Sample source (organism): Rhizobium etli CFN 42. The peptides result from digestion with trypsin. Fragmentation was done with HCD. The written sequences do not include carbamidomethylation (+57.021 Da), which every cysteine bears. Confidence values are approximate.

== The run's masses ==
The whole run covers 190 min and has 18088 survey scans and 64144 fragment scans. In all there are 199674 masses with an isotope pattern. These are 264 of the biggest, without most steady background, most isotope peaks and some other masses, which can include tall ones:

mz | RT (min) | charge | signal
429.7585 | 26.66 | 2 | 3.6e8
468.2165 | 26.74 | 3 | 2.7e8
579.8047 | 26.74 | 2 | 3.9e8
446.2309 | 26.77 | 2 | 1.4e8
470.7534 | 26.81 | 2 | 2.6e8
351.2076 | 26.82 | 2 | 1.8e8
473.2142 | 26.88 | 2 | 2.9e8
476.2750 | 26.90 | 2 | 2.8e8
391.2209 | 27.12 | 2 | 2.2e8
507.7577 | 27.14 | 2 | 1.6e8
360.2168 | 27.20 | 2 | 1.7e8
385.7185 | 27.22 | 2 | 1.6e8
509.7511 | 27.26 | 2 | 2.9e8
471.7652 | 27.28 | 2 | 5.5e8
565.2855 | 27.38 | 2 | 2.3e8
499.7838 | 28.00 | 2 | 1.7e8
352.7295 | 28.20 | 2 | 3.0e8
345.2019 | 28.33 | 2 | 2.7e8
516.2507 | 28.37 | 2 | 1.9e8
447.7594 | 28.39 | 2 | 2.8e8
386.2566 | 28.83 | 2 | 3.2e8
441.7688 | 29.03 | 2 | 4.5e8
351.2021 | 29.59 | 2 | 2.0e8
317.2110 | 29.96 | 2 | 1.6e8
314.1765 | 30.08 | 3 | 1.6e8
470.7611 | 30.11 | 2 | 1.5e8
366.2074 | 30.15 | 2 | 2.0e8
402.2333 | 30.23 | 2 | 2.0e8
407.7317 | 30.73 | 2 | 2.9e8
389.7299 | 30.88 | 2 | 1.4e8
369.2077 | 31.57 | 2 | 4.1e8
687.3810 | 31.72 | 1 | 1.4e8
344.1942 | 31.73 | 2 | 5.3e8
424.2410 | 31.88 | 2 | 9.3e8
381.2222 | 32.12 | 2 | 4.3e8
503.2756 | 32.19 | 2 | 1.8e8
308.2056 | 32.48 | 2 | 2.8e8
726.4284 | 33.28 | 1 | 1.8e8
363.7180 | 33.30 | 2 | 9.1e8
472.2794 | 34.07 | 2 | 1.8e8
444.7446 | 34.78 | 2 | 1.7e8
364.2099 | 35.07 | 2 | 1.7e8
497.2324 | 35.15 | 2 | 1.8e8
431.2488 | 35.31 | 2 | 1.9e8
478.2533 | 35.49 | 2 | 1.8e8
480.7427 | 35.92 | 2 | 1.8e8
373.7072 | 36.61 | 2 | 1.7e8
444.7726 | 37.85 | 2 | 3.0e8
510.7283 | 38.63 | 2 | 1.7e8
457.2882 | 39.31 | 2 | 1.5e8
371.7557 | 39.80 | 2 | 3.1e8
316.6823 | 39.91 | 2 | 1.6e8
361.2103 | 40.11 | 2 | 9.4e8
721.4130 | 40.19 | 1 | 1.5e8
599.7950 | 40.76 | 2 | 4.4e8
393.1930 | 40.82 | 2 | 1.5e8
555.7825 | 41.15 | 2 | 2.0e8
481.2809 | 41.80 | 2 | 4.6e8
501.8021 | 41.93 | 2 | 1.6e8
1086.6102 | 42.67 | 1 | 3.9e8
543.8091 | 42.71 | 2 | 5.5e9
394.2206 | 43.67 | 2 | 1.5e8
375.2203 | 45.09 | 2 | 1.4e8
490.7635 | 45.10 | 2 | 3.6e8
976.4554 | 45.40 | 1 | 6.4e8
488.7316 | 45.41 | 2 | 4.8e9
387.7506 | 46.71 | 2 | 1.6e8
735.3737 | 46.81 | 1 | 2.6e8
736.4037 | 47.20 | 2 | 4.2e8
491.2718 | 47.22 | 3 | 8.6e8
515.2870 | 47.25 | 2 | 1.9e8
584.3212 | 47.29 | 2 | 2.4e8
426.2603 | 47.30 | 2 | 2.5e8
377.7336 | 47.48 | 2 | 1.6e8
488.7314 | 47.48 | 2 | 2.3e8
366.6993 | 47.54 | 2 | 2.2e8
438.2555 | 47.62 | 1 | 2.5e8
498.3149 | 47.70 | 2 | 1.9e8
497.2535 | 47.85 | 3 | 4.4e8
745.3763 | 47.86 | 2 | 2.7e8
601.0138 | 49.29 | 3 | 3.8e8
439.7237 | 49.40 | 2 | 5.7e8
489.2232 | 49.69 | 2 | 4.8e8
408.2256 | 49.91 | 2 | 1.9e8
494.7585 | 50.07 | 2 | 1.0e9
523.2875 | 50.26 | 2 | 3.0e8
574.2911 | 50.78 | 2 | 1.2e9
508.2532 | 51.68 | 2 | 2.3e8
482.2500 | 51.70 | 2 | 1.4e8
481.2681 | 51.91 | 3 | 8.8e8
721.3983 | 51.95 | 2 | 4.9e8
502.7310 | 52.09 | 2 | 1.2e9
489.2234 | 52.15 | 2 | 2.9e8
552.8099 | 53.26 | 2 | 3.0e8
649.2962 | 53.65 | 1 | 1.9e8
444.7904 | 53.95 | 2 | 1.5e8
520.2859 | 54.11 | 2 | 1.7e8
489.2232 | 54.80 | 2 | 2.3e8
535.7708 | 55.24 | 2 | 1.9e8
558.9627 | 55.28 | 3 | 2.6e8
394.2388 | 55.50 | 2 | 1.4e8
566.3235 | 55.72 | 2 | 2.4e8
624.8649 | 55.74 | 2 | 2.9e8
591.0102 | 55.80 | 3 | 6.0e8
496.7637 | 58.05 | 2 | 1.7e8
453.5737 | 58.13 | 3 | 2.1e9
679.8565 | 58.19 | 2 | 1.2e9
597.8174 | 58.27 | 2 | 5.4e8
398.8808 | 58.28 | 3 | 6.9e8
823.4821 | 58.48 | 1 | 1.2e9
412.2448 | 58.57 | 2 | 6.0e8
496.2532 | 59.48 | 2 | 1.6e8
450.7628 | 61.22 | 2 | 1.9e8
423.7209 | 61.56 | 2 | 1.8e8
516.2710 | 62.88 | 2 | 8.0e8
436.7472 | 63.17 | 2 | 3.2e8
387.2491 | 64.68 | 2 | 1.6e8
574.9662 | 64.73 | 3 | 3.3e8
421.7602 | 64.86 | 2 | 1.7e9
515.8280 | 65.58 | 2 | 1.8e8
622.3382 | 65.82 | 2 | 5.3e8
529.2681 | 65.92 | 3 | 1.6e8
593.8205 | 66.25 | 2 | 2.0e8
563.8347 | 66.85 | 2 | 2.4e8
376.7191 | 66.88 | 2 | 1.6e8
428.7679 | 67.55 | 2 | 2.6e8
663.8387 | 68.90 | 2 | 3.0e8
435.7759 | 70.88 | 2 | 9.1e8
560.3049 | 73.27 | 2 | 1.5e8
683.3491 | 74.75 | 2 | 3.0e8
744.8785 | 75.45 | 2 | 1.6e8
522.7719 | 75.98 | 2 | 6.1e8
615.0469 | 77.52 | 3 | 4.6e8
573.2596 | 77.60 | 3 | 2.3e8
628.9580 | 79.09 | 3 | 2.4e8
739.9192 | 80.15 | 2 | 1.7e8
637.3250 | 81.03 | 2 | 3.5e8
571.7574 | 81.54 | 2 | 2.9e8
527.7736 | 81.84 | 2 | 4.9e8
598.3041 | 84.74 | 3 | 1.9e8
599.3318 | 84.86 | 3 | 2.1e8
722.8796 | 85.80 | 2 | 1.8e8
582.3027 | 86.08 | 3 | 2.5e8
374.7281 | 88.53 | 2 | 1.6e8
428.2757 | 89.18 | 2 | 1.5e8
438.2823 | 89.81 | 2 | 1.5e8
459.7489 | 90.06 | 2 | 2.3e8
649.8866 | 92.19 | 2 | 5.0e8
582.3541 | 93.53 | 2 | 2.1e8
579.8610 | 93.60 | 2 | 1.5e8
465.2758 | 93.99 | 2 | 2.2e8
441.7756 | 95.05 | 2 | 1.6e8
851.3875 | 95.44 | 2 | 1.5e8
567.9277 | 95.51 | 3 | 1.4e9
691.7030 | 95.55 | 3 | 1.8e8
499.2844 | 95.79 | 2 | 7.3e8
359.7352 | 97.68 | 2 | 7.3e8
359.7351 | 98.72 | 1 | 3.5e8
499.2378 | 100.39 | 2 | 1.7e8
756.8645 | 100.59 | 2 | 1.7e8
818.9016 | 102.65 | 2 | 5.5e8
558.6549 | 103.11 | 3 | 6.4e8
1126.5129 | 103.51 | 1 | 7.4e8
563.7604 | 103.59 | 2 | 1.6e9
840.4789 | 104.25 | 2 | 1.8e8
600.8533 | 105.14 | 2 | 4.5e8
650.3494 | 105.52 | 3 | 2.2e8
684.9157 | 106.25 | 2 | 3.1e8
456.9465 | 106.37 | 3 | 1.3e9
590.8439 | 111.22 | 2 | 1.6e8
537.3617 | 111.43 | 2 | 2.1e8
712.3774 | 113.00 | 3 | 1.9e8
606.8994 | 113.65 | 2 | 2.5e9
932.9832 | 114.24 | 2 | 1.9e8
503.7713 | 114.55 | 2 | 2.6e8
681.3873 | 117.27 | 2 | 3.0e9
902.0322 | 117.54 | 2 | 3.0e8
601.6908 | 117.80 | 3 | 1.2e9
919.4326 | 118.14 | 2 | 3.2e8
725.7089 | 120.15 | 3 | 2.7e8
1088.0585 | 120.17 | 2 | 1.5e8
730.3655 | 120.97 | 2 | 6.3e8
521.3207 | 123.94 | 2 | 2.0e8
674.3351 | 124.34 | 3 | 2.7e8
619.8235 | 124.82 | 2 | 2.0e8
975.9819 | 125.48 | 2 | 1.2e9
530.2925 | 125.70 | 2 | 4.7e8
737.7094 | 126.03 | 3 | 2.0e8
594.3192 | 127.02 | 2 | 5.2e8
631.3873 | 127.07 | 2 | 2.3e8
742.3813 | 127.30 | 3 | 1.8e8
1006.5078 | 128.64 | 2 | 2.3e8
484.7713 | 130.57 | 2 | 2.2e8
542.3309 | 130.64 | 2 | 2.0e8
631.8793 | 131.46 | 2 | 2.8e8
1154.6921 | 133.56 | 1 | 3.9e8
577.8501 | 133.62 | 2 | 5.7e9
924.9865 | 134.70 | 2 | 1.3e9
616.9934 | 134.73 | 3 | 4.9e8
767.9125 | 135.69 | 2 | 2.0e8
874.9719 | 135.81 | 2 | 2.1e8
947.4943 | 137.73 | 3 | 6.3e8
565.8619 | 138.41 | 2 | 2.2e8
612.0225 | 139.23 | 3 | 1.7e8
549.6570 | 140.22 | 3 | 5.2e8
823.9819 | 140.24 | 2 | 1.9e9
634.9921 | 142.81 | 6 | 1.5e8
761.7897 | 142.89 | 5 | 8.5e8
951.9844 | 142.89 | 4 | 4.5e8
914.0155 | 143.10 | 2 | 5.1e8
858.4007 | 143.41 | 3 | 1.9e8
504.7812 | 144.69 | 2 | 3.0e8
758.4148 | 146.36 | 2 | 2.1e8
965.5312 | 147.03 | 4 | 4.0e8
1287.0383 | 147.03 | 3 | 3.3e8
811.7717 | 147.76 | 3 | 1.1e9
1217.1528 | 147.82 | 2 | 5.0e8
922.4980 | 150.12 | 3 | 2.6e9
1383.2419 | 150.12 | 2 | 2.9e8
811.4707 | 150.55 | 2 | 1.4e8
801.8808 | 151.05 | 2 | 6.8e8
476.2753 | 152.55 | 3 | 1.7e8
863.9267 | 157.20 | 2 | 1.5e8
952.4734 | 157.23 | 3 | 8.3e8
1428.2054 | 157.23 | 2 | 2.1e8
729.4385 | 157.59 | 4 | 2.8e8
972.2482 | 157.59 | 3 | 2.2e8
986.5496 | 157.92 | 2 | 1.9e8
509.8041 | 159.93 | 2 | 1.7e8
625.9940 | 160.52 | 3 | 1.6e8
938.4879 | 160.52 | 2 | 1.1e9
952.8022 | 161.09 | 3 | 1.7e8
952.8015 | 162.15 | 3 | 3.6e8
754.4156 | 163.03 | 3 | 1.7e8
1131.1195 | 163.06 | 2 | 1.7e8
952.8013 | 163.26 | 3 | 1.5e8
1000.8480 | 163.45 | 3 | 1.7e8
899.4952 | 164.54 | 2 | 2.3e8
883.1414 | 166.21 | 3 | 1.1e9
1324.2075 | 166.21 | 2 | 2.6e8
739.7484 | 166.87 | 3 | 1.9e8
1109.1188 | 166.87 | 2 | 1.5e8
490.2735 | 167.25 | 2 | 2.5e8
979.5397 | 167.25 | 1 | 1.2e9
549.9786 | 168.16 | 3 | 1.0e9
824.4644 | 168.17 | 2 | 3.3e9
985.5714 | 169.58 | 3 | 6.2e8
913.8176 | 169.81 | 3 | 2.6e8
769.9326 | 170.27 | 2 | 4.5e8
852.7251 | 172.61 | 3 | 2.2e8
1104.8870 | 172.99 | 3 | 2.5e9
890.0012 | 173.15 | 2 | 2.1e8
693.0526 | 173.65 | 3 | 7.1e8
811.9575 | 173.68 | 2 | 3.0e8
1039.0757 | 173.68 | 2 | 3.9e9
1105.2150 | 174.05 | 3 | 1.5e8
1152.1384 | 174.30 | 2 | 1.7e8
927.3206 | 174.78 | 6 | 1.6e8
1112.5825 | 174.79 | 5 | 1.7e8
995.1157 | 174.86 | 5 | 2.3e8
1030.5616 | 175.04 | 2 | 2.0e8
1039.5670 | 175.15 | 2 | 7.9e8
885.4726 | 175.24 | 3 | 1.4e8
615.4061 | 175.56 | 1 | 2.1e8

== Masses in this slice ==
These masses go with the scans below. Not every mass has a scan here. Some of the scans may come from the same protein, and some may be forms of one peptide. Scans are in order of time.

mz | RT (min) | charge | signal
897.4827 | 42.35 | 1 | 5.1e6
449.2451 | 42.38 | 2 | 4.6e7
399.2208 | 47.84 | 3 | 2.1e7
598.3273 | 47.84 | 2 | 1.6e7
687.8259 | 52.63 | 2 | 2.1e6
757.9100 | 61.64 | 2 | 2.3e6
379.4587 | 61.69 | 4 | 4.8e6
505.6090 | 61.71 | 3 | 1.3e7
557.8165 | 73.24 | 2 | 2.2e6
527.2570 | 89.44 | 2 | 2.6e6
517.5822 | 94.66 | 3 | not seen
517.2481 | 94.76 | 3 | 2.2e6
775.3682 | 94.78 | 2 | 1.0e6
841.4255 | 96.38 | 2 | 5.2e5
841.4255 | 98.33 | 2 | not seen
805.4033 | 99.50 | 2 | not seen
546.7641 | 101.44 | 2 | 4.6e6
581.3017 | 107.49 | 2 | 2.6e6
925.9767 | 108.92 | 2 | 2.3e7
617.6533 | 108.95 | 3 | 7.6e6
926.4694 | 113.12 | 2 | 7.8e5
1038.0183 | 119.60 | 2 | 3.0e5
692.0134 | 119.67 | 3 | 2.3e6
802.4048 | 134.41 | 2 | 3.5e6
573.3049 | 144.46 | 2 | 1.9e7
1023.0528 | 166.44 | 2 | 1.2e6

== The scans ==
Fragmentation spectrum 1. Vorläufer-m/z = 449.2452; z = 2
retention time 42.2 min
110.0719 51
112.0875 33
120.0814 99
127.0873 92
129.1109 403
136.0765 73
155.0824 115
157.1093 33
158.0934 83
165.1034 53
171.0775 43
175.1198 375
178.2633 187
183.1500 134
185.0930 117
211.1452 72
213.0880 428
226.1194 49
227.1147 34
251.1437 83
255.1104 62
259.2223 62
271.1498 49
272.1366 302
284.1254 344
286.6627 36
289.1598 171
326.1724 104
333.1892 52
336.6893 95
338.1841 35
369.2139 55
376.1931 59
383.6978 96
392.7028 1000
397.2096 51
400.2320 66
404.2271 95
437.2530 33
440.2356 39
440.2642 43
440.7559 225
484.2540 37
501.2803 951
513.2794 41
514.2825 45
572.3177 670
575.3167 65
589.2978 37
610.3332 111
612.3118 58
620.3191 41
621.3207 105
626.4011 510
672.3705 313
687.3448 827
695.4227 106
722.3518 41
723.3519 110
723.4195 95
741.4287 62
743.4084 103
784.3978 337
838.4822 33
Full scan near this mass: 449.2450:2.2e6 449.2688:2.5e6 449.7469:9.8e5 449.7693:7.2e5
Best hit: LPDAPAGTR [very high]
Matched peaks: 175.1198: y1, 333.1892: y3, 404.2271: y4, 501.2803: y5, 251.1437: y5 2+, 572.3177: y6, 286.6627: y6 2+, 687.3448: y7, 784.3978: y8, 392.7028: y8 2+, 211.1452: b2, 326.1724: b3, 397.2096: b4, 157.1093: y1-H2O, 158.0934: y1-NH3, 484.2540: y5-NH3, 383.6978: y8-H2O 2+, 183.1500: a2, 369.2139: a4, 440.2356: prec-H2O 2+, 185.0930: int(PD-CO), 213.0880: int(PD), 226.1194: int(PAG), 284.1254: int(PDA), 112.0875: R-NH3 immonium
Another precursor seems to contribute: RDPALGLR, charge 2, m/z 449.27; its peaks: 272.1366: b2, 610.3332: b6, 626.4011: y6, 723.4195: b7, 741.4287: y7

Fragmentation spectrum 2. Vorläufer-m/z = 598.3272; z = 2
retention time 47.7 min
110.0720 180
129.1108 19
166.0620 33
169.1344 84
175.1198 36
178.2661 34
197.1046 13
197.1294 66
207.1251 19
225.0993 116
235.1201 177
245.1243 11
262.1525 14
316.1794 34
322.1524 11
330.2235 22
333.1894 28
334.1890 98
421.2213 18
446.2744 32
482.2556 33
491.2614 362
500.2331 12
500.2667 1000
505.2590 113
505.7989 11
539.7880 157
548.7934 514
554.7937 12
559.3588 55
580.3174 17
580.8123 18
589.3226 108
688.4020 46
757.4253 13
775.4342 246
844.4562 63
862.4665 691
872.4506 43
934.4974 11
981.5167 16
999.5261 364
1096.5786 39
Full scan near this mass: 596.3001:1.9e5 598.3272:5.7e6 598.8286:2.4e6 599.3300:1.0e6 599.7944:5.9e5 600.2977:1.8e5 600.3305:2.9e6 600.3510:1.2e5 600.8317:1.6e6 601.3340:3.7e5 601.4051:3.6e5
Best hit: VPHSSELLASR [very high]
Matched peaks: 175.1198: y1, 262.1525: y2, 333.1894: y3, 446.2744: y4, 559.3588: y5, 688.4020: y6, 775.4342: y7, 862.4665: y8, 999.5261: y9, 500.2667: y9 2+, 1096.5786: y10, 548.7934: y10 2+, 197.1294: b2, 334.1890: b3, 421.2213: b4, 934.4974: b9, 245.1243: y2-NH3, 757.4253: y7-H2O, 844.4562: y8-H2O, 981.5167: y9-H2O, 491.2614: y9-H2O 2+, 539.7880: y10-H2O 2+, 316.1794: b3-H2O, 169.1344: a2, 589.3226: prec-H2O 2+, 197.1046: int(HS-CO), 207.1251: int(PH-CO), 225.0993: int(HS), 235.1201: int(PH), 322.1524: int(PHS), 110.0720: H immonium

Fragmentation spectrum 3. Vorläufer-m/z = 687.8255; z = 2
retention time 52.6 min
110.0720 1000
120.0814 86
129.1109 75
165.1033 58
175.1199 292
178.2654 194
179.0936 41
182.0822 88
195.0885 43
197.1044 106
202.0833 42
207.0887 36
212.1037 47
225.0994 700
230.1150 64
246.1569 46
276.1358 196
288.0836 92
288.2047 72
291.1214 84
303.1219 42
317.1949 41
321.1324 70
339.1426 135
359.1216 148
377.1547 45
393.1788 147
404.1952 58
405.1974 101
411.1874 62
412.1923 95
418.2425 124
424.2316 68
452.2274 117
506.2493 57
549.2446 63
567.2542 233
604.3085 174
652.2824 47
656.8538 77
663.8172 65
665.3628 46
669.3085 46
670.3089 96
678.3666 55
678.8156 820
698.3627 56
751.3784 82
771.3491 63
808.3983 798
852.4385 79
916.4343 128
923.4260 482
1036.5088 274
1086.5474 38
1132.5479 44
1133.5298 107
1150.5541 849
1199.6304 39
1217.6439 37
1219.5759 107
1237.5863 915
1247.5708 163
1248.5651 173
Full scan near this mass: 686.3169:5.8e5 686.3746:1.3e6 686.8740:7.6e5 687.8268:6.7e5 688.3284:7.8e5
Best hit: HSNLDGFGETAAR [very high]
Matched peaks: 175.1199: y1, 246.1569: y2, 317.1949: y3, 418.2425: y4, 604.3085: y6, 751.3784: y7, 808.3983: y8, 923.4260: y9, 1036.5088: y10, 1150.5541: y11, 1237.5863: y12, 225.0994: b2, 339.1426: b3, 452.2274: b4, 567.2542: b5, 771.3491: b7, 1132.5479: y11-H2O, 1133.5298: y11-NH3, 1219.5759: y12-H2O, 207.0887: b2-H2O, 321.1324: b3-H2O, 549.2446: b5-H2O, 197.1044: a2, 424.2316: a4, 678.8156: prec-H2O 2+, 202.0833: int(SN), 110.0720: H immonium, 120.0814: F immonium

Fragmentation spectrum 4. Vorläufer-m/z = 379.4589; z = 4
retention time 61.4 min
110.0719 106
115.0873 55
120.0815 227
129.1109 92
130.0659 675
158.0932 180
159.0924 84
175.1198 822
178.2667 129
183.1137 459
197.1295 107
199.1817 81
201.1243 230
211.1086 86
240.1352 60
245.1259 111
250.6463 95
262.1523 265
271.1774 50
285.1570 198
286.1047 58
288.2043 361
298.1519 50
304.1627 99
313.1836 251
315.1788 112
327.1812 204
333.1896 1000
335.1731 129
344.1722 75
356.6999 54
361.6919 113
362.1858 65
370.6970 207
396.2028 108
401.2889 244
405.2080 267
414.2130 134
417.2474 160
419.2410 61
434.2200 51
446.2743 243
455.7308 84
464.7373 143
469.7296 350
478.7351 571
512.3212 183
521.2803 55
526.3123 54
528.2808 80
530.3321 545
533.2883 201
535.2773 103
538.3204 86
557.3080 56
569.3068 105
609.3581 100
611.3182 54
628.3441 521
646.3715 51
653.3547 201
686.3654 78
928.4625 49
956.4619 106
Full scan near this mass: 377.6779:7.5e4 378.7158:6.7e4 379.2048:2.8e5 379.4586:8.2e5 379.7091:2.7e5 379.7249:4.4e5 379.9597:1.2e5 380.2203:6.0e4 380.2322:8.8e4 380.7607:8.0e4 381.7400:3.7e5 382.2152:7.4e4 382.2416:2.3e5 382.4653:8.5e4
Relative to scan 2, the neutral mass is about 319.17 Da heavier. Recurring here: that scan's y1, y2, y3 and y4. Shifted by that mass: that scan's b3 to 653.3547 (b5 here).
Best hit: YRVPHSSELLASR [very high]
Matched peaks: 175.1198: y1, 262.1523: y2, 333.1896: y3, 446.2743: y4, 419.2410: b3, 653.3547: b5, 327.1812: b5 2+, 370.6970: b6 2+, 414.2130: b7 2+, 956.4619: b8, 478.7351: b8 2+, 535.2773: b9 2+, 158.0932: y1-NH3, 245.1259: y2-NH3, 315.1788: y3-H2O, 271.1774: y5-H2O 2+, 361.6919: b6-H2O 2+, 362.1858: b6-NH3 2+, 405.2080: b7-H2O 2+, 469.7296: b8-H2O 2+, 928.4625: a8, 197.1295: int(VP), 110.0719: H immonium

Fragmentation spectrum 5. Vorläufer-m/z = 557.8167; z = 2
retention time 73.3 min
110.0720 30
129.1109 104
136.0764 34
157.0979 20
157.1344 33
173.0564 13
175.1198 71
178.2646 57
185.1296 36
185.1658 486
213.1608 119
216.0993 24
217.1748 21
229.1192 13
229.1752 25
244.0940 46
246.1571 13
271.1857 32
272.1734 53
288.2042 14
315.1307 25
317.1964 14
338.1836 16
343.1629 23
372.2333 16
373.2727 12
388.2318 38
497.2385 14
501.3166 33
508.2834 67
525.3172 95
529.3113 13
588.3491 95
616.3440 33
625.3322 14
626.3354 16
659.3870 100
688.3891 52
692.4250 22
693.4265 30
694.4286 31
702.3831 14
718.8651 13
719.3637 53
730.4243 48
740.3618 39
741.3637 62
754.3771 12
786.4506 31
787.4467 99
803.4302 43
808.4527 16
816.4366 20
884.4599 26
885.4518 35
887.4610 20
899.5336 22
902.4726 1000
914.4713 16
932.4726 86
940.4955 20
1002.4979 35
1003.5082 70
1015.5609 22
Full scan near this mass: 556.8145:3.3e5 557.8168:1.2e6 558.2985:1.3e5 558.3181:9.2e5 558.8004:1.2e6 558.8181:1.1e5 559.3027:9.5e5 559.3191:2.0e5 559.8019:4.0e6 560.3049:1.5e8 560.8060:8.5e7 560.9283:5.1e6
Best hit: VIN(+0.98)GAASLAAAR [very high]
Matched peaks: 175.1198: y1, 246.1571: y2, 317.1964: y3, 388.2318: y4, 501.3166: y5, 588.3491: y6, 659.3870: y7, 730.4243: y8, 787.4467: y9, 902.4726: y10, 1015.5609: y11, 508.2834: y11 2+, 213.1608: b2, 884.4599: y10-H2O, 885.4518: y10-NH3, 185.1658: a2, 157.1344: int(LA-CO), 173.0564: int(N(+0.98)G), 185.1296: int(LA), 229.1192: int(IN(+0.98)), 244.0940: int(N(+0.98)GA), 315.1307: int(N(+0.98)GAA)

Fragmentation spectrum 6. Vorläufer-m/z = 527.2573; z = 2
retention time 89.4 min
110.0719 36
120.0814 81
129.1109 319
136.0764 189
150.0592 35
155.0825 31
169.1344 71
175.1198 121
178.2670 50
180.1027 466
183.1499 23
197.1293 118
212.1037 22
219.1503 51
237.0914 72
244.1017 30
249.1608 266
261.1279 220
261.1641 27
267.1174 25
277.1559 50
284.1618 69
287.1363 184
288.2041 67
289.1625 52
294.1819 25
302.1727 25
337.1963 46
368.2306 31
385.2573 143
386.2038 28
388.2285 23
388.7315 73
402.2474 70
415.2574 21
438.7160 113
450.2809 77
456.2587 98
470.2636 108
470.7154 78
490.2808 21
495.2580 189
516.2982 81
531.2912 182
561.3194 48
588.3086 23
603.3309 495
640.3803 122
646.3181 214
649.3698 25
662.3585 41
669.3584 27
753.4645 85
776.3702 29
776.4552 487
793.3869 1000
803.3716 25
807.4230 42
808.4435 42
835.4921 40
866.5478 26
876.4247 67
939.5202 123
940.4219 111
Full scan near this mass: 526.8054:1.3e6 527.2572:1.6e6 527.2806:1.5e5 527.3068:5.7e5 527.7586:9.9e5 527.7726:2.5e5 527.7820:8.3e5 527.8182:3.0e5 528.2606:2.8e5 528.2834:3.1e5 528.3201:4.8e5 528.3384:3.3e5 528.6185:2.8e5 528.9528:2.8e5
Best hit: LM(+15.99)FDELNR [very high]
Matched peaks: 175.1198: y1, 289.1625: y2, 402.2474: y3, 531.2912: y4, 646.3181: y5, 793.3869: y6, 940.4219: y7, 470.7154: y7 2+, 261.1279: b2, 876.4247: y7-CH4SO, 438.7160: y7-CH4SO 2+, 197.1293: b2-CH4SO, 495.2580: prec-CH4SO 2+, 120.0814: F immonium

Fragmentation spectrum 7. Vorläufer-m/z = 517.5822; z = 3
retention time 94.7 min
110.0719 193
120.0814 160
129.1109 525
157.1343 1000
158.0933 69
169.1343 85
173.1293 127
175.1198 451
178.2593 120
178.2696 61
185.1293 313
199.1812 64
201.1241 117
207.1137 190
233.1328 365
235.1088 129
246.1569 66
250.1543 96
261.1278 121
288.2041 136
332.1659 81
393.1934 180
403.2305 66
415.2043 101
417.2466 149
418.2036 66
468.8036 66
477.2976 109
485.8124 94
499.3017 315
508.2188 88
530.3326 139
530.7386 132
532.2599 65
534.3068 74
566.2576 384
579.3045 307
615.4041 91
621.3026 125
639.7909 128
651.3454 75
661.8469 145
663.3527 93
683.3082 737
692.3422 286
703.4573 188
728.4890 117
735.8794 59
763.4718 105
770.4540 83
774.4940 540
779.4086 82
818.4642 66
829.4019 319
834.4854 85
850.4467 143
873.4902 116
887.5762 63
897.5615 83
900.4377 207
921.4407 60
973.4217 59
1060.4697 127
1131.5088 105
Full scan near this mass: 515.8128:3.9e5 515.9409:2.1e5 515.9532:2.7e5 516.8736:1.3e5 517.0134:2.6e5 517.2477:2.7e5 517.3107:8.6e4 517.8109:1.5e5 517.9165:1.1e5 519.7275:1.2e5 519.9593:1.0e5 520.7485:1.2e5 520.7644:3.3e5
Best hit: AISFACAHAIDMSR via the M+1 peak [very high]
Matched peaks: 175.1198: y1, 393.1934: y3, 508.2188: y4, 621.3026: y5, 692.3422: y6, 829.4019: y7, 415.2043: y7 2+, 900.4377: y8, 1060.4697: y9, 530.7386: y9 2+, 1131.5088: y10, 566.2576: y10 2+, 639.7909: y11 2+, 683.3082: y12 2+, 185.1293: b2, 158.0933: y1-NH3, 157.1343: a2, 173.1293: int(IS-CO), 201.1241: int(IS), 207.1137: int(SF-CO), 235.1088: int(SF), 110.0719: H immonium, 120.0814: F immonium

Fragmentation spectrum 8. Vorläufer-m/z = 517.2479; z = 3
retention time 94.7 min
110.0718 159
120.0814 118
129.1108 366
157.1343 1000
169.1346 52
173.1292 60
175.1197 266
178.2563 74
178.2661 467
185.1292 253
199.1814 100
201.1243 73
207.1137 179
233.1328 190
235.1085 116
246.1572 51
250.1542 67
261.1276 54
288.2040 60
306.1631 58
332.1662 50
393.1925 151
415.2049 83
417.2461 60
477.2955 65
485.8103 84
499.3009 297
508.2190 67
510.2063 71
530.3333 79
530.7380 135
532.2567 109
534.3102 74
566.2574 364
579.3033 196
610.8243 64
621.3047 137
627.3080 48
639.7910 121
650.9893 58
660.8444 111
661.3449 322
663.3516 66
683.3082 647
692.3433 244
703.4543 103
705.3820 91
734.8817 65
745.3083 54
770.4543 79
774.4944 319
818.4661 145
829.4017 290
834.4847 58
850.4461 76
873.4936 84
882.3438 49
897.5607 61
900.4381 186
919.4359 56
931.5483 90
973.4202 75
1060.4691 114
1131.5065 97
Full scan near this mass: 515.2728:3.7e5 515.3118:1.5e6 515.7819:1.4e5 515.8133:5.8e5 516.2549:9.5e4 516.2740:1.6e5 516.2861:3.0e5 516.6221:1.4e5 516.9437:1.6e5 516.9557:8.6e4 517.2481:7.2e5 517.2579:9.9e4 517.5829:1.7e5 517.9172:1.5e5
Best hit: AISFACAHAIDMSR [very high]
Matched peaks: 175.1197: y1, 393.1925: y3, 508.2190: y4, 621.3047: y5, 692.3433: y6, 829.4017: y7, 415.2049: y7 2+, 900.4381: y8, 1060.4691: y9, 530.7380: y9 2+, 1131.5065: y10, 566.2574: y10 2+, 639.7910: y11 2+, 683.3082: y12 2+, 185.1292: b2, 157.1343: a2, 173.1292: int(IS-CO), 201.1243: int(IS), 207.1137: int(SF-CO), 235.1085: int(SF), 110.0718: H immonium, 120.0814: F immonium

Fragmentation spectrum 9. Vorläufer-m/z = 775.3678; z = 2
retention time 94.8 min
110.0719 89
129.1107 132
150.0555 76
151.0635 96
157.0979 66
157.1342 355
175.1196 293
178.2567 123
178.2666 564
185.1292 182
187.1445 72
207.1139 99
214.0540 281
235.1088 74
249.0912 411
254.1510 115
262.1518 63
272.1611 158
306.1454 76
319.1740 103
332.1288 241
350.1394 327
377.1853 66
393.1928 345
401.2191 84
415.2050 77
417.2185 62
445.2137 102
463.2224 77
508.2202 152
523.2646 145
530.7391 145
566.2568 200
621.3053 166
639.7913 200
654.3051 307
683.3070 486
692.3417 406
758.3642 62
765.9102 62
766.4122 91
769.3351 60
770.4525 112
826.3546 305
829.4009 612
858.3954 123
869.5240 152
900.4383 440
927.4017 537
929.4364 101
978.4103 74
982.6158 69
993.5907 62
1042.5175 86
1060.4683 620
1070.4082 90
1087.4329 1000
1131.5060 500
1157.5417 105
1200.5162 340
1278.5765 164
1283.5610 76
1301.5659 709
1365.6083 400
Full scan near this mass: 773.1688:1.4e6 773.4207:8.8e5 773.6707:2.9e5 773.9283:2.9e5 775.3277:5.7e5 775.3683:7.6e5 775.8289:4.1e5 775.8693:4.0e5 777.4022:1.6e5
The same neutral mass as scan 8, at another charge and at about the same time. Recurring here: that scan's y7 2+, y8, y9, y9 2+, y10, y10 2+, y11 2+ and y12 2+.
Best hit: AISFACAHAIDMSR [very high]
Matched peaks: 175.1196: y1, 262.1518: y2, 393.1928: y3, 508.2202: y4, 621.3053: y5, 692.3417: y6, 829.4009: y7, 415.2050: y7 2+, 900.4383: y8, 1060.4683: y9, 530.7391: y9 2+, 1131.5060: y10, 566.2568: y10 2+, 1278.5765: y11, 639.7913: y11 2+, 1365.6083: y12, 683.3070: y12 2+, 185.1292: b2, 272.1611: b3, 858.3954: b8, 929.4364: b9, 1042.5175: b10, 1157.5417: b11, 254.1510: b3-H2O, 401.2191: b4-H2O, 157.1342: a2, 207.1139: int(SF-CO), 235.1088: int(SF), 306.1454: int(SFA), 110.0719: H immonium
Another precursor seems to contribute: TM(+15.99)TLCTGDMGFGSR, charge 2, m/z 775.33; its peaks: 249.0912: b2, 319.1740: y3, 350.1394: b3, 463.2224: b4, 523.2646: y5, 654.3051: y6, 769.3351: y7, 826.3546: y8, 927.4017: y9, 1087.4329: y10, 1200.5162: y11, 1301.5659: y12

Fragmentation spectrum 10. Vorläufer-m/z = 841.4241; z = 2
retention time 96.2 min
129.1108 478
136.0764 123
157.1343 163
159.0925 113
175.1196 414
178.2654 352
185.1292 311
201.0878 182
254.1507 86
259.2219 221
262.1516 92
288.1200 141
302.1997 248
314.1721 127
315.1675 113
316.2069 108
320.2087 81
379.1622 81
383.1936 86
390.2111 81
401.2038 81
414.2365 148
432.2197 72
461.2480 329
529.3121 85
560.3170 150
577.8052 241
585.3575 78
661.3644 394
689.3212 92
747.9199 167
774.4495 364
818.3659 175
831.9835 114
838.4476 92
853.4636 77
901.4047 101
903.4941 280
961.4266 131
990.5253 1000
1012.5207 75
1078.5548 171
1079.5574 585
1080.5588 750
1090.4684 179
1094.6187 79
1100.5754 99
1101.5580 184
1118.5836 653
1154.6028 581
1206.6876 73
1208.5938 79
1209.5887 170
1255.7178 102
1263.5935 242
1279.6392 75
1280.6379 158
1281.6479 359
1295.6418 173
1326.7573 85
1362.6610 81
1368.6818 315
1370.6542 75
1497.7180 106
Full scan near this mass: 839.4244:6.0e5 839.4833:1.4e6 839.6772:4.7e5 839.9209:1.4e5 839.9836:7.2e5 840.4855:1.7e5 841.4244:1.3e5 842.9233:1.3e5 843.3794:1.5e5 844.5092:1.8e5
Best hit: IAESYQSELTVAQSR [very high]
Matched peaks: 175.1196: y1, 262.1516: y2, 390.2111: y3, 461.2480: y4, 560.3170: y5, 661.3644: y6, 774.4495: y7, 903.4941: y8, 990.5253: y9, 1118.5836: y10, 1281.6479: y11, 1368.6818: y12, 1497.7180: y13, 185.1292: b2, 314.1721: b3, 401.2038: b4, 1100.5754: y10-H2O, 1101.5580: y10-NH3, 383.1936: b4-H2O, 157.1343: a2, 201.0878: int(AE), 288.1200: int(AES), 379.1622: int(SYQ), 136.0764: Y immonium

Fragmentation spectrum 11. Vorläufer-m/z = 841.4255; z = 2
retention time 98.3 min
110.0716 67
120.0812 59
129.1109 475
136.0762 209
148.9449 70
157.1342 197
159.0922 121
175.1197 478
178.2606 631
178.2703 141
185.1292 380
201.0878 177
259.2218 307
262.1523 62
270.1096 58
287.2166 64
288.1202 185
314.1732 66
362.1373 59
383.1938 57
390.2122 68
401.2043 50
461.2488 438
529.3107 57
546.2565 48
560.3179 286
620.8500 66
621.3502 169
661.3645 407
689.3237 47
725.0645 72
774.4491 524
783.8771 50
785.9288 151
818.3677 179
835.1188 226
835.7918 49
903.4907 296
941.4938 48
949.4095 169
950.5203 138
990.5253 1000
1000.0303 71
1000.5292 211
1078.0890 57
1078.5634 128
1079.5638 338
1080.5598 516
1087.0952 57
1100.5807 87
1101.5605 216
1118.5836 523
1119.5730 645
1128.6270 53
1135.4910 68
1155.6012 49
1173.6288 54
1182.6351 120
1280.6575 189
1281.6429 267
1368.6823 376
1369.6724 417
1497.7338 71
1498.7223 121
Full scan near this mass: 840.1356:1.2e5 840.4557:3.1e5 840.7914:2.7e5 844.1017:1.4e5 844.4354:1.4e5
Same precursor as scan 10, but 2 min later. Recurring here: that scan's y6, y7, y8, y9, y10, y11, y12 and y13.
Best hit: IAESYQSELTVAQSR [very high]
Matched peaks: 175.1197: y1, 262.1523: y2, 390.2122: y3, 461.2488: y4, 560.3179: y5, 661.3645: y6, 774.4491: y7, 903.4907: y8, 990.5253: y9, 1118.5836: y10, 1281.6429: y11, 1368.6823: y12, 1497.7338: y13, 185.1292: b2, 314.1732: b3, 401.2043: b4, 1100.5807: y10-H2O, 1101.5605: y10-NH3, 383.1938: b4-H2O, 546.2565: b5-H2O, 157.1342: a2, 201.0878: int(AE), 270.1096: int(AES-H2O), 288.1202: int(AES), 136.0762: Y immonium

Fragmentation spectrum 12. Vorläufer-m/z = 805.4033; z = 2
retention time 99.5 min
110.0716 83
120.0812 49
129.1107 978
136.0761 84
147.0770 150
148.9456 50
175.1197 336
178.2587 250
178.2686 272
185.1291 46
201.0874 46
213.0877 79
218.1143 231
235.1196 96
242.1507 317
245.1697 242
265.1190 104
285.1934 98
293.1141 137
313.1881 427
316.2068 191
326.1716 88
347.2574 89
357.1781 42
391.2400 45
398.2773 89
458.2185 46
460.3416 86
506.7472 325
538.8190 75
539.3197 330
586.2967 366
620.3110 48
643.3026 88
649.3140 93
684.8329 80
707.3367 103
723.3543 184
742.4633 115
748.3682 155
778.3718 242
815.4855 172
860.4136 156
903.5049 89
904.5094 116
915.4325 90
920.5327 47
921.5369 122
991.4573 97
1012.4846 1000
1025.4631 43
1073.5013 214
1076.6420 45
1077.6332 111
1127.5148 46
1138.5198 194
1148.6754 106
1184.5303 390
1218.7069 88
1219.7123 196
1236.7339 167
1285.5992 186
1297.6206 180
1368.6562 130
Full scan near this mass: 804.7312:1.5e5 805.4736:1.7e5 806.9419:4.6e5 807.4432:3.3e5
Best hit: GAIALGDPHAACGMLR [very high]
Matched peaks: 175.1197: y1, 707.3367: y6, 778.3718: y7, 915.4325: y8, 458.2185: y8 2+, 1012.4846: y9, 506.7472: y9 2+, 1127.5148: y10, 1184.5303: y11, 1297.6206: y12, 649.3140: y12 2+, 1368.6562: y13, 684.8329: y13 2+, 242.1507: b3, 313.1881: b4, 285.1934: a4, 357.1781: int(ALGD), 110.0716: H immonium

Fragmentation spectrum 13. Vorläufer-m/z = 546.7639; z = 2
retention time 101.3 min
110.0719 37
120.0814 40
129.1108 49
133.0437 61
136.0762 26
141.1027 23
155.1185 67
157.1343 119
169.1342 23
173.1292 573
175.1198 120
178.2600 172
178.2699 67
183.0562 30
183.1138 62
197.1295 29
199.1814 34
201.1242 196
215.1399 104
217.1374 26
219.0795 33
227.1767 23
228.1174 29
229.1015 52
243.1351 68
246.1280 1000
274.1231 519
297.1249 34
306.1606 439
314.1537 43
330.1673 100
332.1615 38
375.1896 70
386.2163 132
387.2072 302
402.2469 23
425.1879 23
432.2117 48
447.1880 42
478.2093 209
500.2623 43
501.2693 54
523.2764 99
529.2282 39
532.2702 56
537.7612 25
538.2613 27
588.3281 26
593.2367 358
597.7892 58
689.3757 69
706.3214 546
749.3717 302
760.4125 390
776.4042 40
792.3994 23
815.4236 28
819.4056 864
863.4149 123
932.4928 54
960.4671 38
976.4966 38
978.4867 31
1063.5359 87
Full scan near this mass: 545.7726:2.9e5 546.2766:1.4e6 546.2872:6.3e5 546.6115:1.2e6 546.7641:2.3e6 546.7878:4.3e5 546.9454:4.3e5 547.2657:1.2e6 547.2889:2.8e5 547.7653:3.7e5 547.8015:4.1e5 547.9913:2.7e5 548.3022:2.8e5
Best hit: CLLIDGDMR [very high]
Matched peaks: 175.1198: y1, 306.1606: y2, 478.2093: y4, 593.2367: y5, 297.1249: y5 2+, 706.3214: y6, 819.4056: y7, 932.4928: y8, 274.1231: b2, 387.2072: b3, 133.0437: a1, 246.1280: a2, 537.7612: prec-H2O 2+, 199.1814: int(LL-CO), 227.1767: int(LL), 538.2613: prec-H2O 2+ M+1
Another precursor seems to contribute: SIELMSLNPEHPNR, charge 3, m/z 546.28; its peaks: 201.1242: b2, 330.1673: b3, 386.2163: y3, 523.2764: y4, 749.3717: y6, 863.4149: y7, 976.4966: y8, 1063.5359: y9

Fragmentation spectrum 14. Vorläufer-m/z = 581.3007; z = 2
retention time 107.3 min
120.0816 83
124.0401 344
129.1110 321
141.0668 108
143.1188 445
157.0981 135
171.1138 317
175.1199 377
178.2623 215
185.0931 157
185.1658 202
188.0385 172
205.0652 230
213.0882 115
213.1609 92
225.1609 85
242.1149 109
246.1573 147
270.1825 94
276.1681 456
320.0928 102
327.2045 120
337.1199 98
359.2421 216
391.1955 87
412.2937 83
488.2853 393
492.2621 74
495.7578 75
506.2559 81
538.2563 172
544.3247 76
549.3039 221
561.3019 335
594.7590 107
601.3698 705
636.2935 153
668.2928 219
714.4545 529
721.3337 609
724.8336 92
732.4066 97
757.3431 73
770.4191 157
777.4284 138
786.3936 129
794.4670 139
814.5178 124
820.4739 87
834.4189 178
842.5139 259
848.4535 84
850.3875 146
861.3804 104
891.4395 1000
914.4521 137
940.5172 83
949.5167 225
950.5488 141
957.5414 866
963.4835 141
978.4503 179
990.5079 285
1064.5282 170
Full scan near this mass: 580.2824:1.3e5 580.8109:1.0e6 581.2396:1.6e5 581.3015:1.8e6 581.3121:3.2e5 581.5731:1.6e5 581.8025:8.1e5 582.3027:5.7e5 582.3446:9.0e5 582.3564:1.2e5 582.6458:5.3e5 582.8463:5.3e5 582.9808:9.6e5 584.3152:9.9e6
Best hit: GM(+15.99)DQLLELAR [very high]
Matched peaks: 175.1199: y1, 246.1573: y2, 359.2421: y3, 488.2853: y4, 601.3698: y5, 714.4545: y6, 842.5139: y7, 957.5414: y8, 205.0652: b2, 320.0928: b3, 940.5172: y8-NH3, 141.0668: b2-CH4SO, 549.3039: prec-CH4SO 2+

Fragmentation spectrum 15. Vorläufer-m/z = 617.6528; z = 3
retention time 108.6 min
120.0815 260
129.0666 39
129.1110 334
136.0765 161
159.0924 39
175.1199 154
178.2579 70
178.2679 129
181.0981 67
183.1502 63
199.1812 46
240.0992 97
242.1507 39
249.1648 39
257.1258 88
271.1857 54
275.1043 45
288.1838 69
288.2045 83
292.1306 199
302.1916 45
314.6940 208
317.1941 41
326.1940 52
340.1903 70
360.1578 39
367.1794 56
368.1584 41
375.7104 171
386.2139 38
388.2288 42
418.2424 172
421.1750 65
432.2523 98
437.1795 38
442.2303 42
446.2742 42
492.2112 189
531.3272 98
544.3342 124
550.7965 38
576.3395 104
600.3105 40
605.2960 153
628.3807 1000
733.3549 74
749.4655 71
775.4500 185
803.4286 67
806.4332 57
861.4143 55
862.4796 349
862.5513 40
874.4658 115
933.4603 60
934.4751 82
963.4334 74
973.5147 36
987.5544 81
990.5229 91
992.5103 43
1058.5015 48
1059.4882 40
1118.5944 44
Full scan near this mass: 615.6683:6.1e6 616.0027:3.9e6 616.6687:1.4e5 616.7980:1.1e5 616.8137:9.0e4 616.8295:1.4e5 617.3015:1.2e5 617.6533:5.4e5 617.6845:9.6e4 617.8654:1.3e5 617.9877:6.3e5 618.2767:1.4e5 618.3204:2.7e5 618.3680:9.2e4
Best hit: YQEAIQQQSFPITAAR [very high]
Matched peaks: 175.1199: y1, 317.1941: y3, 418.2424: y4, 531.3272: y5, 628.3807: y6, 314.6940: y6 2+, 775.4500: y7, 388.2288: y7 2+, 862.4796: y8, 1118.5944: y10, 292.1306: b2, 421.1750: b3, 492.2112: b4, 605.2960: b5, 733.3549: b6, 861.4143: b7, 973.5147: y9-NH3, 550.7965: y10-H2O 2+, 275.1043: b2-NH3, 1058.5015: b9-H2O, 1059.4882: b9-NH3, 242.1507: int(IQ), 257.1258: int(QQ), 442.2303: int(QEAI), 120.0815: F immonium, 136.0765: Y immonium

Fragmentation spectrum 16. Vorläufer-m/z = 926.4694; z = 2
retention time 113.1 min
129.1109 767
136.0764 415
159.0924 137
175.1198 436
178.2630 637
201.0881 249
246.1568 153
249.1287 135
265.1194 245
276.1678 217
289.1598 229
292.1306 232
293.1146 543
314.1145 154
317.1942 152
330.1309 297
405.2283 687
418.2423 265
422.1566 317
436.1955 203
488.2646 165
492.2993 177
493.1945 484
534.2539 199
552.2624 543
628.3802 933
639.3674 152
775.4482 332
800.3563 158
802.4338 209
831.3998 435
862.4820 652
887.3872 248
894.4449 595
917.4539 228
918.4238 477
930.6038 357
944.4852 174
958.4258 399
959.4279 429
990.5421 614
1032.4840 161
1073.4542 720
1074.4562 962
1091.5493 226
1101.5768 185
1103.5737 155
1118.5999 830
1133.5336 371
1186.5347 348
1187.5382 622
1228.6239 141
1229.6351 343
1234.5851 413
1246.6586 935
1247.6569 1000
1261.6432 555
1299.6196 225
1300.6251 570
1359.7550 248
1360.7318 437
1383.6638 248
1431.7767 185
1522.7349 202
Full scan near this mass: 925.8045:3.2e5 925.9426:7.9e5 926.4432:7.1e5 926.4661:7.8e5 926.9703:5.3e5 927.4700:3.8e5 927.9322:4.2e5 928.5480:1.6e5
Compared with scan 15, the neutral mass is about 0.99 Da heavier. Recurring here: that scan's y1, y3, y4, y6, y7, y8 and y10. Shifted by that mass: scan 15's b2 to 293.1146, b3 to 422.1566, b4 to 493.1945.
Best hit: YQ(+0.98)EAIQQQSFPITAAR [very high]
Matched peaks: 175.1198: y1, 246.1568: y2, 317.1942: y3, 418.2423: y4, 628.3802: y6, 775.4482: y7, 862.4820: y8, 990.5421: y9, 1118.5999: y10, 1246.6586: y11, 1359.7550: y12, 293.1146: b2, 422.1566: b3, 493.1945: b4, 1101.5768: y10-NH3, 1229.6351: y11-NH3, 265.1194: a2, 330.1309: int(Q(+0.98)EA), 136.0764: Y immonium, 1247.6569: y11 M+1

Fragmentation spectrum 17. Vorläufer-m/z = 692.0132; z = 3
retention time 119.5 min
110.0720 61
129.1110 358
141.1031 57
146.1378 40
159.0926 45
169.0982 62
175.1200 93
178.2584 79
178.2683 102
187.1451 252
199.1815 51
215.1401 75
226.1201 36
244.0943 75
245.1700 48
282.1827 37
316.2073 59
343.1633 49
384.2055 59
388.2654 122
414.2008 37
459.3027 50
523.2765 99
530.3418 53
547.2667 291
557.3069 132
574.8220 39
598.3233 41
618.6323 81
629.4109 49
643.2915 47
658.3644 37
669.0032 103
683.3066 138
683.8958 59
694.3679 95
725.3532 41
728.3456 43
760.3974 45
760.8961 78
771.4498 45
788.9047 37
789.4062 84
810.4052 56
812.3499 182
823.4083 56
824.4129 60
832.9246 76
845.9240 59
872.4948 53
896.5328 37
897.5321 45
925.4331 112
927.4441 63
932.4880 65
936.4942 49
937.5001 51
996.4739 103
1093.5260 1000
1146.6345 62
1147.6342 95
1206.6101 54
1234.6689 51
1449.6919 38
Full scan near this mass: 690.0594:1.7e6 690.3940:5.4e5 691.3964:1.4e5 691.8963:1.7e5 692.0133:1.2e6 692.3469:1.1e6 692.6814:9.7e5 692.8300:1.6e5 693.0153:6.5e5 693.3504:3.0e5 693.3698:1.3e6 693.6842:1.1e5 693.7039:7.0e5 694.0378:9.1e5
Best hit: APGWSGPGMSPIIEHPDVAR [high]
Matched peaks: 175.1200: y1, 557.3069: y5, 694.3679: y6, 823.4083: y7, 936.4942: y8, 1146.6345: y10, 169.0982: b2, 226.1201: b3, 141.1031: a2, 110.0720: H immonium, 159.0926: W immonium, 824.4129: y7 M+1, 937.5001: y8 M+1

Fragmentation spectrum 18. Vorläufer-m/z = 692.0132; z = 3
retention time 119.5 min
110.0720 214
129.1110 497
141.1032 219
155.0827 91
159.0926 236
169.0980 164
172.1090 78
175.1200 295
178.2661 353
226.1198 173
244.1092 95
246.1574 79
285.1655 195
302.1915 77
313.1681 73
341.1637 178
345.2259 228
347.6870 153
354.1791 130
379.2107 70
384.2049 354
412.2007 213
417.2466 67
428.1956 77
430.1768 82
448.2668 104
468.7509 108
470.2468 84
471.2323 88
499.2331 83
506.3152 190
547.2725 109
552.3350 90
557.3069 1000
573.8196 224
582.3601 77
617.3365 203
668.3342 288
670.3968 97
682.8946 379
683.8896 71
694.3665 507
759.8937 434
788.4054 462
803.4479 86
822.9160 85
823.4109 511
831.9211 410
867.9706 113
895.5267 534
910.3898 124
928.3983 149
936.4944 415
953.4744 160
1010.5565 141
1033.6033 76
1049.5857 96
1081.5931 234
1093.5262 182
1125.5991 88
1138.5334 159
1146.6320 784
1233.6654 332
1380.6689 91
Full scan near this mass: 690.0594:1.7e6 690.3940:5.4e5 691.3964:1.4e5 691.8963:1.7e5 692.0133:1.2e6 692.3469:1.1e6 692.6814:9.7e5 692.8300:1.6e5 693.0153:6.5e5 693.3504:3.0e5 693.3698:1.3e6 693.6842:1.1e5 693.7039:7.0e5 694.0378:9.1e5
Same precursor as scan 17 and at about the same time. Shared peaks include scan 17's b2, b3, y1, y5, y6, y7, y8 and y10.
Best hit: APGWSGPGMSPIIEHPDVAR [very high]
Matched peaks: 175.1200: y1, 246.1574: y2, 345.2259: y3, 557.3069: y5, 694.3665: y6, 347.6870: y6 2+, 823.4109: y7, 936.4944: y8, 468.7509: y8 2+, 1049.5857: y9, 1146.6320: y10, 573.8196: y10 2+, 1233.6654: y11, 617.3365: y11 2+, 759.8937: y14 2+, 788.4054: y15 2+, 831.9211: y16 2+, 953.4744: y18 2+, 668.3342: y19 3+, 169.0980: b2, 226.1198: b3, 412.2007: b4, 499.2331: b5, 928.3983: b10, 1138.5334: b12, 1380.6689: b14, 822.9160: y16-H2O 2+, 910.3898: b10-H2O, 141.1032: a2, 384.2049: a4, 155.0827: int(PG), 244.1092: int(GW), 341.1637: int(PGW), 428.1956: int(PGWS), 110.0720: H immonium, 159.0926: W immonium

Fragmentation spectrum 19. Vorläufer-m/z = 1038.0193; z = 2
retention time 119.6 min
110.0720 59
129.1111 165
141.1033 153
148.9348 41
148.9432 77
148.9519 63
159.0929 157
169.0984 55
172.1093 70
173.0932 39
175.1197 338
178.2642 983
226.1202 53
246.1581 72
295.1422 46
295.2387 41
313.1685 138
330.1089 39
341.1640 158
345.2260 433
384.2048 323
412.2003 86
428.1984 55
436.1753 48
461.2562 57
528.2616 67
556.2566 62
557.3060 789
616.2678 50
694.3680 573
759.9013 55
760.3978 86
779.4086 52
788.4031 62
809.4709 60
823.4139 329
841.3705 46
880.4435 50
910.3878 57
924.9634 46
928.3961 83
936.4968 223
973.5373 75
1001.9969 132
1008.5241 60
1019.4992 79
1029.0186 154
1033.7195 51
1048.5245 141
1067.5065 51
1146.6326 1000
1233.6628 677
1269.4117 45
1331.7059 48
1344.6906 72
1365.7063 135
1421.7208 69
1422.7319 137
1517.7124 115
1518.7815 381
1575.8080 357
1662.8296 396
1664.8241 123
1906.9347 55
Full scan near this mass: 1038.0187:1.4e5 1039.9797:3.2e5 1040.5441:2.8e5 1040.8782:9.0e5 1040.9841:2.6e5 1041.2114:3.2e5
Best hit: APGWSGPGMSPIIEHPDVAR via the M+1 peak [very high]
Matched peaks: 175.1197: y1, 246.1581: y2, 345.2260: y3, 557.3060: y5, 694.3680: y6, 823.4139: y7, 936.4968: y8, 1146.6326: y10, 1233.6628: y11, 1421.7208: y13, 1518.7815: y14, 759.9013: y14 2+, 1575.8080: y15, 788.4031: y15 2+, 1662.8296: y16, 924.9634: y17 2+, 1001.9969: y19 2+, 169.0984: b2, 226.1202: b3, 412.2003: b4, 556.2566: b6, 841.3705: b9, 928.3961: b10, 1517.7124: b15, 779.4086: y15-H2O 2+, 910.3878: b10-H2O, 141.1033: a2, 384.2048: a4, 528.2616: a6, 1029.0186: prec-NH3 2+, 341.1640: int(PGW), 428.1984: int(PGWS), 110.0720: H immonium, 159.0929: W immonium, 760.3978: y14 2+ M+1, 1422.7319: y13 M+1

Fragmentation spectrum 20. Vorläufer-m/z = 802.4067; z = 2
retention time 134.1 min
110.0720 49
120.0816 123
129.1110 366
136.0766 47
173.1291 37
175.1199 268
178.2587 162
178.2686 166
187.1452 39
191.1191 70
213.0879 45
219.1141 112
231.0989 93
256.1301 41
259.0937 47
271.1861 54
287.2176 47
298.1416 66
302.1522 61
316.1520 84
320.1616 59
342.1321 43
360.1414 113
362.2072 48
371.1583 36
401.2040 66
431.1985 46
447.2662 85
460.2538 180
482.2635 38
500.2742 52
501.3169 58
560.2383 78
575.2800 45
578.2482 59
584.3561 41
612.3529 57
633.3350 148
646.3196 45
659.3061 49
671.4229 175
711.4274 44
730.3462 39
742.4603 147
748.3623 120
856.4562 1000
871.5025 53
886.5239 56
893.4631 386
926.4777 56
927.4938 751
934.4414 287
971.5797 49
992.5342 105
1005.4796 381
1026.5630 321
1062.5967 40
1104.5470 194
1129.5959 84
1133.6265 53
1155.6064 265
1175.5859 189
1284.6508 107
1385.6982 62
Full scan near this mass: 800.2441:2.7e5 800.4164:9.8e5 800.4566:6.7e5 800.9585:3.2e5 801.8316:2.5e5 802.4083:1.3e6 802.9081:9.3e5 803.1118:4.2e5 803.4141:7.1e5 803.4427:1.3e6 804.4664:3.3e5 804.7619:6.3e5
Best hit: FATEEVAPLADIGDR [very high]
Matched peaks: 175.1199: y1, 460.2538: y4, 575.2800: y5, 646.3196: y6, 856.4562: y8, 927.4938: y9, 1026.5630: y10, 1155.6064: y11, 1284.6508: y12, 1385.6982: y13, 219.1141: b2, 320.1616: b3, 578.2482: b5, 748.3623: b7, 302.1522: b3-H2O, 431.1985: b4-H2O, 560.2383: b5-H2O, 659.3061: b6-H2O, 730.3462: b7-H2O, 191.1191: a2, 213.0879: int(TE-H2O), 231.0989: int(TE), 259.0937: int(EE), 342.1321: int(TEE-H2O), 360.1414: int(TEE), 120.0816: F immonium

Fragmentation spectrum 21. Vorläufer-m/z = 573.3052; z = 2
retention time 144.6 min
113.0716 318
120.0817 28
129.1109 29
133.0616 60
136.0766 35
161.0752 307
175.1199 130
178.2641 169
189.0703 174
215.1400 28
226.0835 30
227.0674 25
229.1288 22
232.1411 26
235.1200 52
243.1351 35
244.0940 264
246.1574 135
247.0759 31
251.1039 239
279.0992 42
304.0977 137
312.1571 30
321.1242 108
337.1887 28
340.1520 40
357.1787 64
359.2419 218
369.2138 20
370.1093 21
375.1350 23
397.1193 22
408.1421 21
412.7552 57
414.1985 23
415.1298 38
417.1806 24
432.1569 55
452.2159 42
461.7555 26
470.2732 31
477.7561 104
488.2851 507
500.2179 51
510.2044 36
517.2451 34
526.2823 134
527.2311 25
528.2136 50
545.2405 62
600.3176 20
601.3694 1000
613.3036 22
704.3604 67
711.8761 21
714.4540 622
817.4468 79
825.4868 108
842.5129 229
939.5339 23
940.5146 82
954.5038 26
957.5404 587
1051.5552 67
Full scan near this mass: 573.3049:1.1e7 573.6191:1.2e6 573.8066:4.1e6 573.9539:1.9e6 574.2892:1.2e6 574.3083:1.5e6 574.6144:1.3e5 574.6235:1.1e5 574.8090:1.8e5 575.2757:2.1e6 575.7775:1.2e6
Relative to scan 14, the neutral mass is about 15.99 Da lighter. Recurring here: scan 14's y1, y2, y3, y4, y5, y6, y7 and y8. Moved by the same mass: scan 14's b2 to 189.0703, b3 to 304.0977.
Best hit: GMDQLLELAR [very high]
Matched peaks: 175.1199: y1, 246.1574: y2, 359.2419: y3, 488.2851: y4, 601.3694: y5, 714.4540: y6, 842.5129: y7, 957.5404: y8, 189.0703: b2, 304.0977: b3, 432.1569: b4, 545.2405: b5, 229.1288: y2-NH3, 470.2732: y4-H2O, 825.4868: y7-NH3, 412.7552: y7-H2O 2+, 939.5339: y8-H2O, 940.5146: y8-NH3, 415.1298: b4-NH3, 527.2311: b5-H2O, 528.2136: b5-NH3, 161.0752: a2, 517.2451: a5, 215.1400: int(LE-CO), 243.1351: int(LE), 244.0940: int(DQ), 247.0759: int(MD), 357.1787: int(DQL), 375.1350: int(MDQ)

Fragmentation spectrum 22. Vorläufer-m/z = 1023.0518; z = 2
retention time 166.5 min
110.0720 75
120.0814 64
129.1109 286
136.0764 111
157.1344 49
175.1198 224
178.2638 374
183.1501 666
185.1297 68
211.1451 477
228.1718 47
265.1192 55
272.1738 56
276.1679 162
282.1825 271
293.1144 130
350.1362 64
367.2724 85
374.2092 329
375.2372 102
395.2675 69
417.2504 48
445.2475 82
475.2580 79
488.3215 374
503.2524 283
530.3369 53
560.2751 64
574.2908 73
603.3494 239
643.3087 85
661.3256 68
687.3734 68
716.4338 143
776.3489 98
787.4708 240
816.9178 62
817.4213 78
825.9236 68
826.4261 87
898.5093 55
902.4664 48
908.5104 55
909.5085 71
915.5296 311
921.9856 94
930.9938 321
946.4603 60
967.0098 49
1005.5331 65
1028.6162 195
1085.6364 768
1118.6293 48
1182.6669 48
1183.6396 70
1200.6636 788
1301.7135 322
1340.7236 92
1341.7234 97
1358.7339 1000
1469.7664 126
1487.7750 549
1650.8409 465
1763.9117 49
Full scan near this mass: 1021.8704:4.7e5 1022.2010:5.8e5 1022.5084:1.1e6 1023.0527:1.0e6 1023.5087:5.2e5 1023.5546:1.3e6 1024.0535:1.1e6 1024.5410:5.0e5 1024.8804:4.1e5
Best hit: IAPIYEGTN(+0.98)GIQAIDLVTR [very high]
Matched peaks: 175.1198: y1, 276.1679: y2, 375.2372: y3, 488.3215: y4, 603.3494: y5, 716.4338: y6, 787.4708: y7, 915.5296: y8, 1028.6162: y9, 1085.6364: y10, 1200.6636: y11, 1301.7135: y12, 1358.7339: y13, 1487.7750: y14, 1650.8409: y15, 825.9236: y15 2+, 1763.9117: y16, 930.9938: y17 2+, 185.1297: b2, 282.1825: b3, 395.2675: b4, 687.3734: b6, 898.5093: y8-NH3, 1183.6396: y11-NH3, 1340.7236: y13-H2O, 1469.7664: y14-H2O, 816.9178: y15-H2O 2+, 921.9856: y17-H2O 2+, 157.1344: a2, 367.2724: a4, 183.1501: int(PI-CO), 211.1451: int(PI), 265.1192: int(YE-CO), 293.1144: int(YE), 350.1362: int(YEG), 374.2092: int(PIY), 445.2475: int(APIY), 503.2524: int(PIYE), 560.2751: int(PIYEG), 661.3256: int(PIYEGT), 136.0764: Y immonium, 817.4213: y15-H2O 2+ M+1, 826.4261: y15 2+ M+1, 1341.7234: y13-H2O M+1

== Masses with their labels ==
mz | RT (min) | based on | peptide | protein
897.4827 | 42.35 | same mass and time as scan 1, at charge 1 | LPDAPAGTR | 3-methylmercaptopropionyl-CoA dehydrogenase (Q2KBS0)
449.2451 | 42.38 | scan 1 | LPDAPAGTR | 3-methylmercaptopropionyl-CoA dehydrogenase (Q2KBS0)
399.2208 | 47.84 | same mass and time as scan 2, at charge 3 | VPHSSELLASR | pssP
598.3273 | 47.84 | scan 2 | VPHSSELLASR | pssP
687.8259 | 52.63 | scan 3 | HSNLDGFGETAAR | 3-methylmercaptopropionyl-CoA dehydrogenase (Q2KBS0)
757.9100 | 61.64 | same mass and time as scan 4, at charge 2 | YRVPHSSELLASR | pssP
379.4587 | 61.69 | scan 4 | YRVPHSSELLASR | pssP
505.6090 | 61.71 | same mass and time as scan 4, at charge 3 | YRVPHSSELLASR | pssP
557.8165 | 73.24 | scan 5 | VIN(+0.98)GAASLAAAR | 3-methylmercaptopropionyl-CoA dehydrogenase (Q2KBS0)
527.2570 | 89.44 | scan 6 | LM(+15.99)FDELNR | pssP
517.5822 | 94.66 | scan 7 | AISFACAHAIDMSR via the M+1 peak | 3-methylmercaptopropionyl-CoA dehydrogenase (Q2KBS0)
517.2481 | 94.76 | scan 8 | AISFACAHAIDMSR | 3-methylmercaptopropionyl-CoA dehydrogenase (Q2KBS0)
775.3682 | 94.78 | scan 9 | AISFACAHAIDMSR | 3-methylmercaptopropionyl-CoA dehydrogenase (Q2KBS0)
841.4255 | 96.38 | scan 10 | IAESYQSELTVAQSR | pssP
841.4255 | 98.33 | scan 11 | IAESYQSELTVAQSR | pssP
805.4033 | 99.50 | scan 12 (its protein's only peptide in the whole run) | GAIALGDPHAACGMLR | rmrR (rests on one peptide)
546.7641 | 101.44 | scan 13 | CLLIDGDMR | pssP
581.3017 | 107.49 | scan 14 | GM(+15.99)DQLLELAR | pssP
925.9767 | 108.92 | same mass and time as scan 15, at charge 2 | YQEAIQQQSFPITAAR | pssP
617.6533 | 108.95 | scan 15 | YQEAIQQQSFPITAAR | pssP
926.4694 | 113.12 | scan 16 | YQ(+0.98)EAIQQQSFPITAAR | pssP
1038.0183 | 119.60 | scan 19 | APGWSGPGMSPIIEHPDVAR via the M+1 peak | 3-methylmercaptopropionyl-CoA dehydrogenase (Q2KBS0)
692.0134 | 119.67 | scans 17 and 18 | APGWSGPGMSPIIEHPDVAR | 3-methylmercaptopropionyl-CoA dehydrogenase (Q2KBS0)
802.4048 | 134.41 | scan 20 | FATEEVAPLADIGDR | 3-methylmercaptopropionyl-CoA dehydrogenase (Q2KBS0)
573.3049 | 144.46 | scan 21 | GMDQLLELAR | pssP
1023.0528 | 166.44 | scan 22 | IAPIYEGTN(+0.98)GIQAIDLVTR | 3-methylmercaptopropionyl-CoA dehydrogenase (Q2KBS0)

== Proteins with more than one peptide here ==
- Scans 1, 3, 5, 7, 8, 9, 17, 18, 19, 20 and 22: 7 peptides of 3-methylmercaptopropionyl-CoA dehydrogenase (RHE_CH00905, Q2KBS0). These scans cover residues 46-60, 214-222, 331-350, 364-377, 436-454, 480-492 and 578-589 of its 593 residues.
- Scans 2, 4, 6, 10, 11, 13, 14, 15, 16 and 21: 7 peptides of non-specific protein-tyrosine kinase (pssP, Q2K589). These scans cover residues 351-373, 419-434, 588-596 and 643-665 of its 758 residues.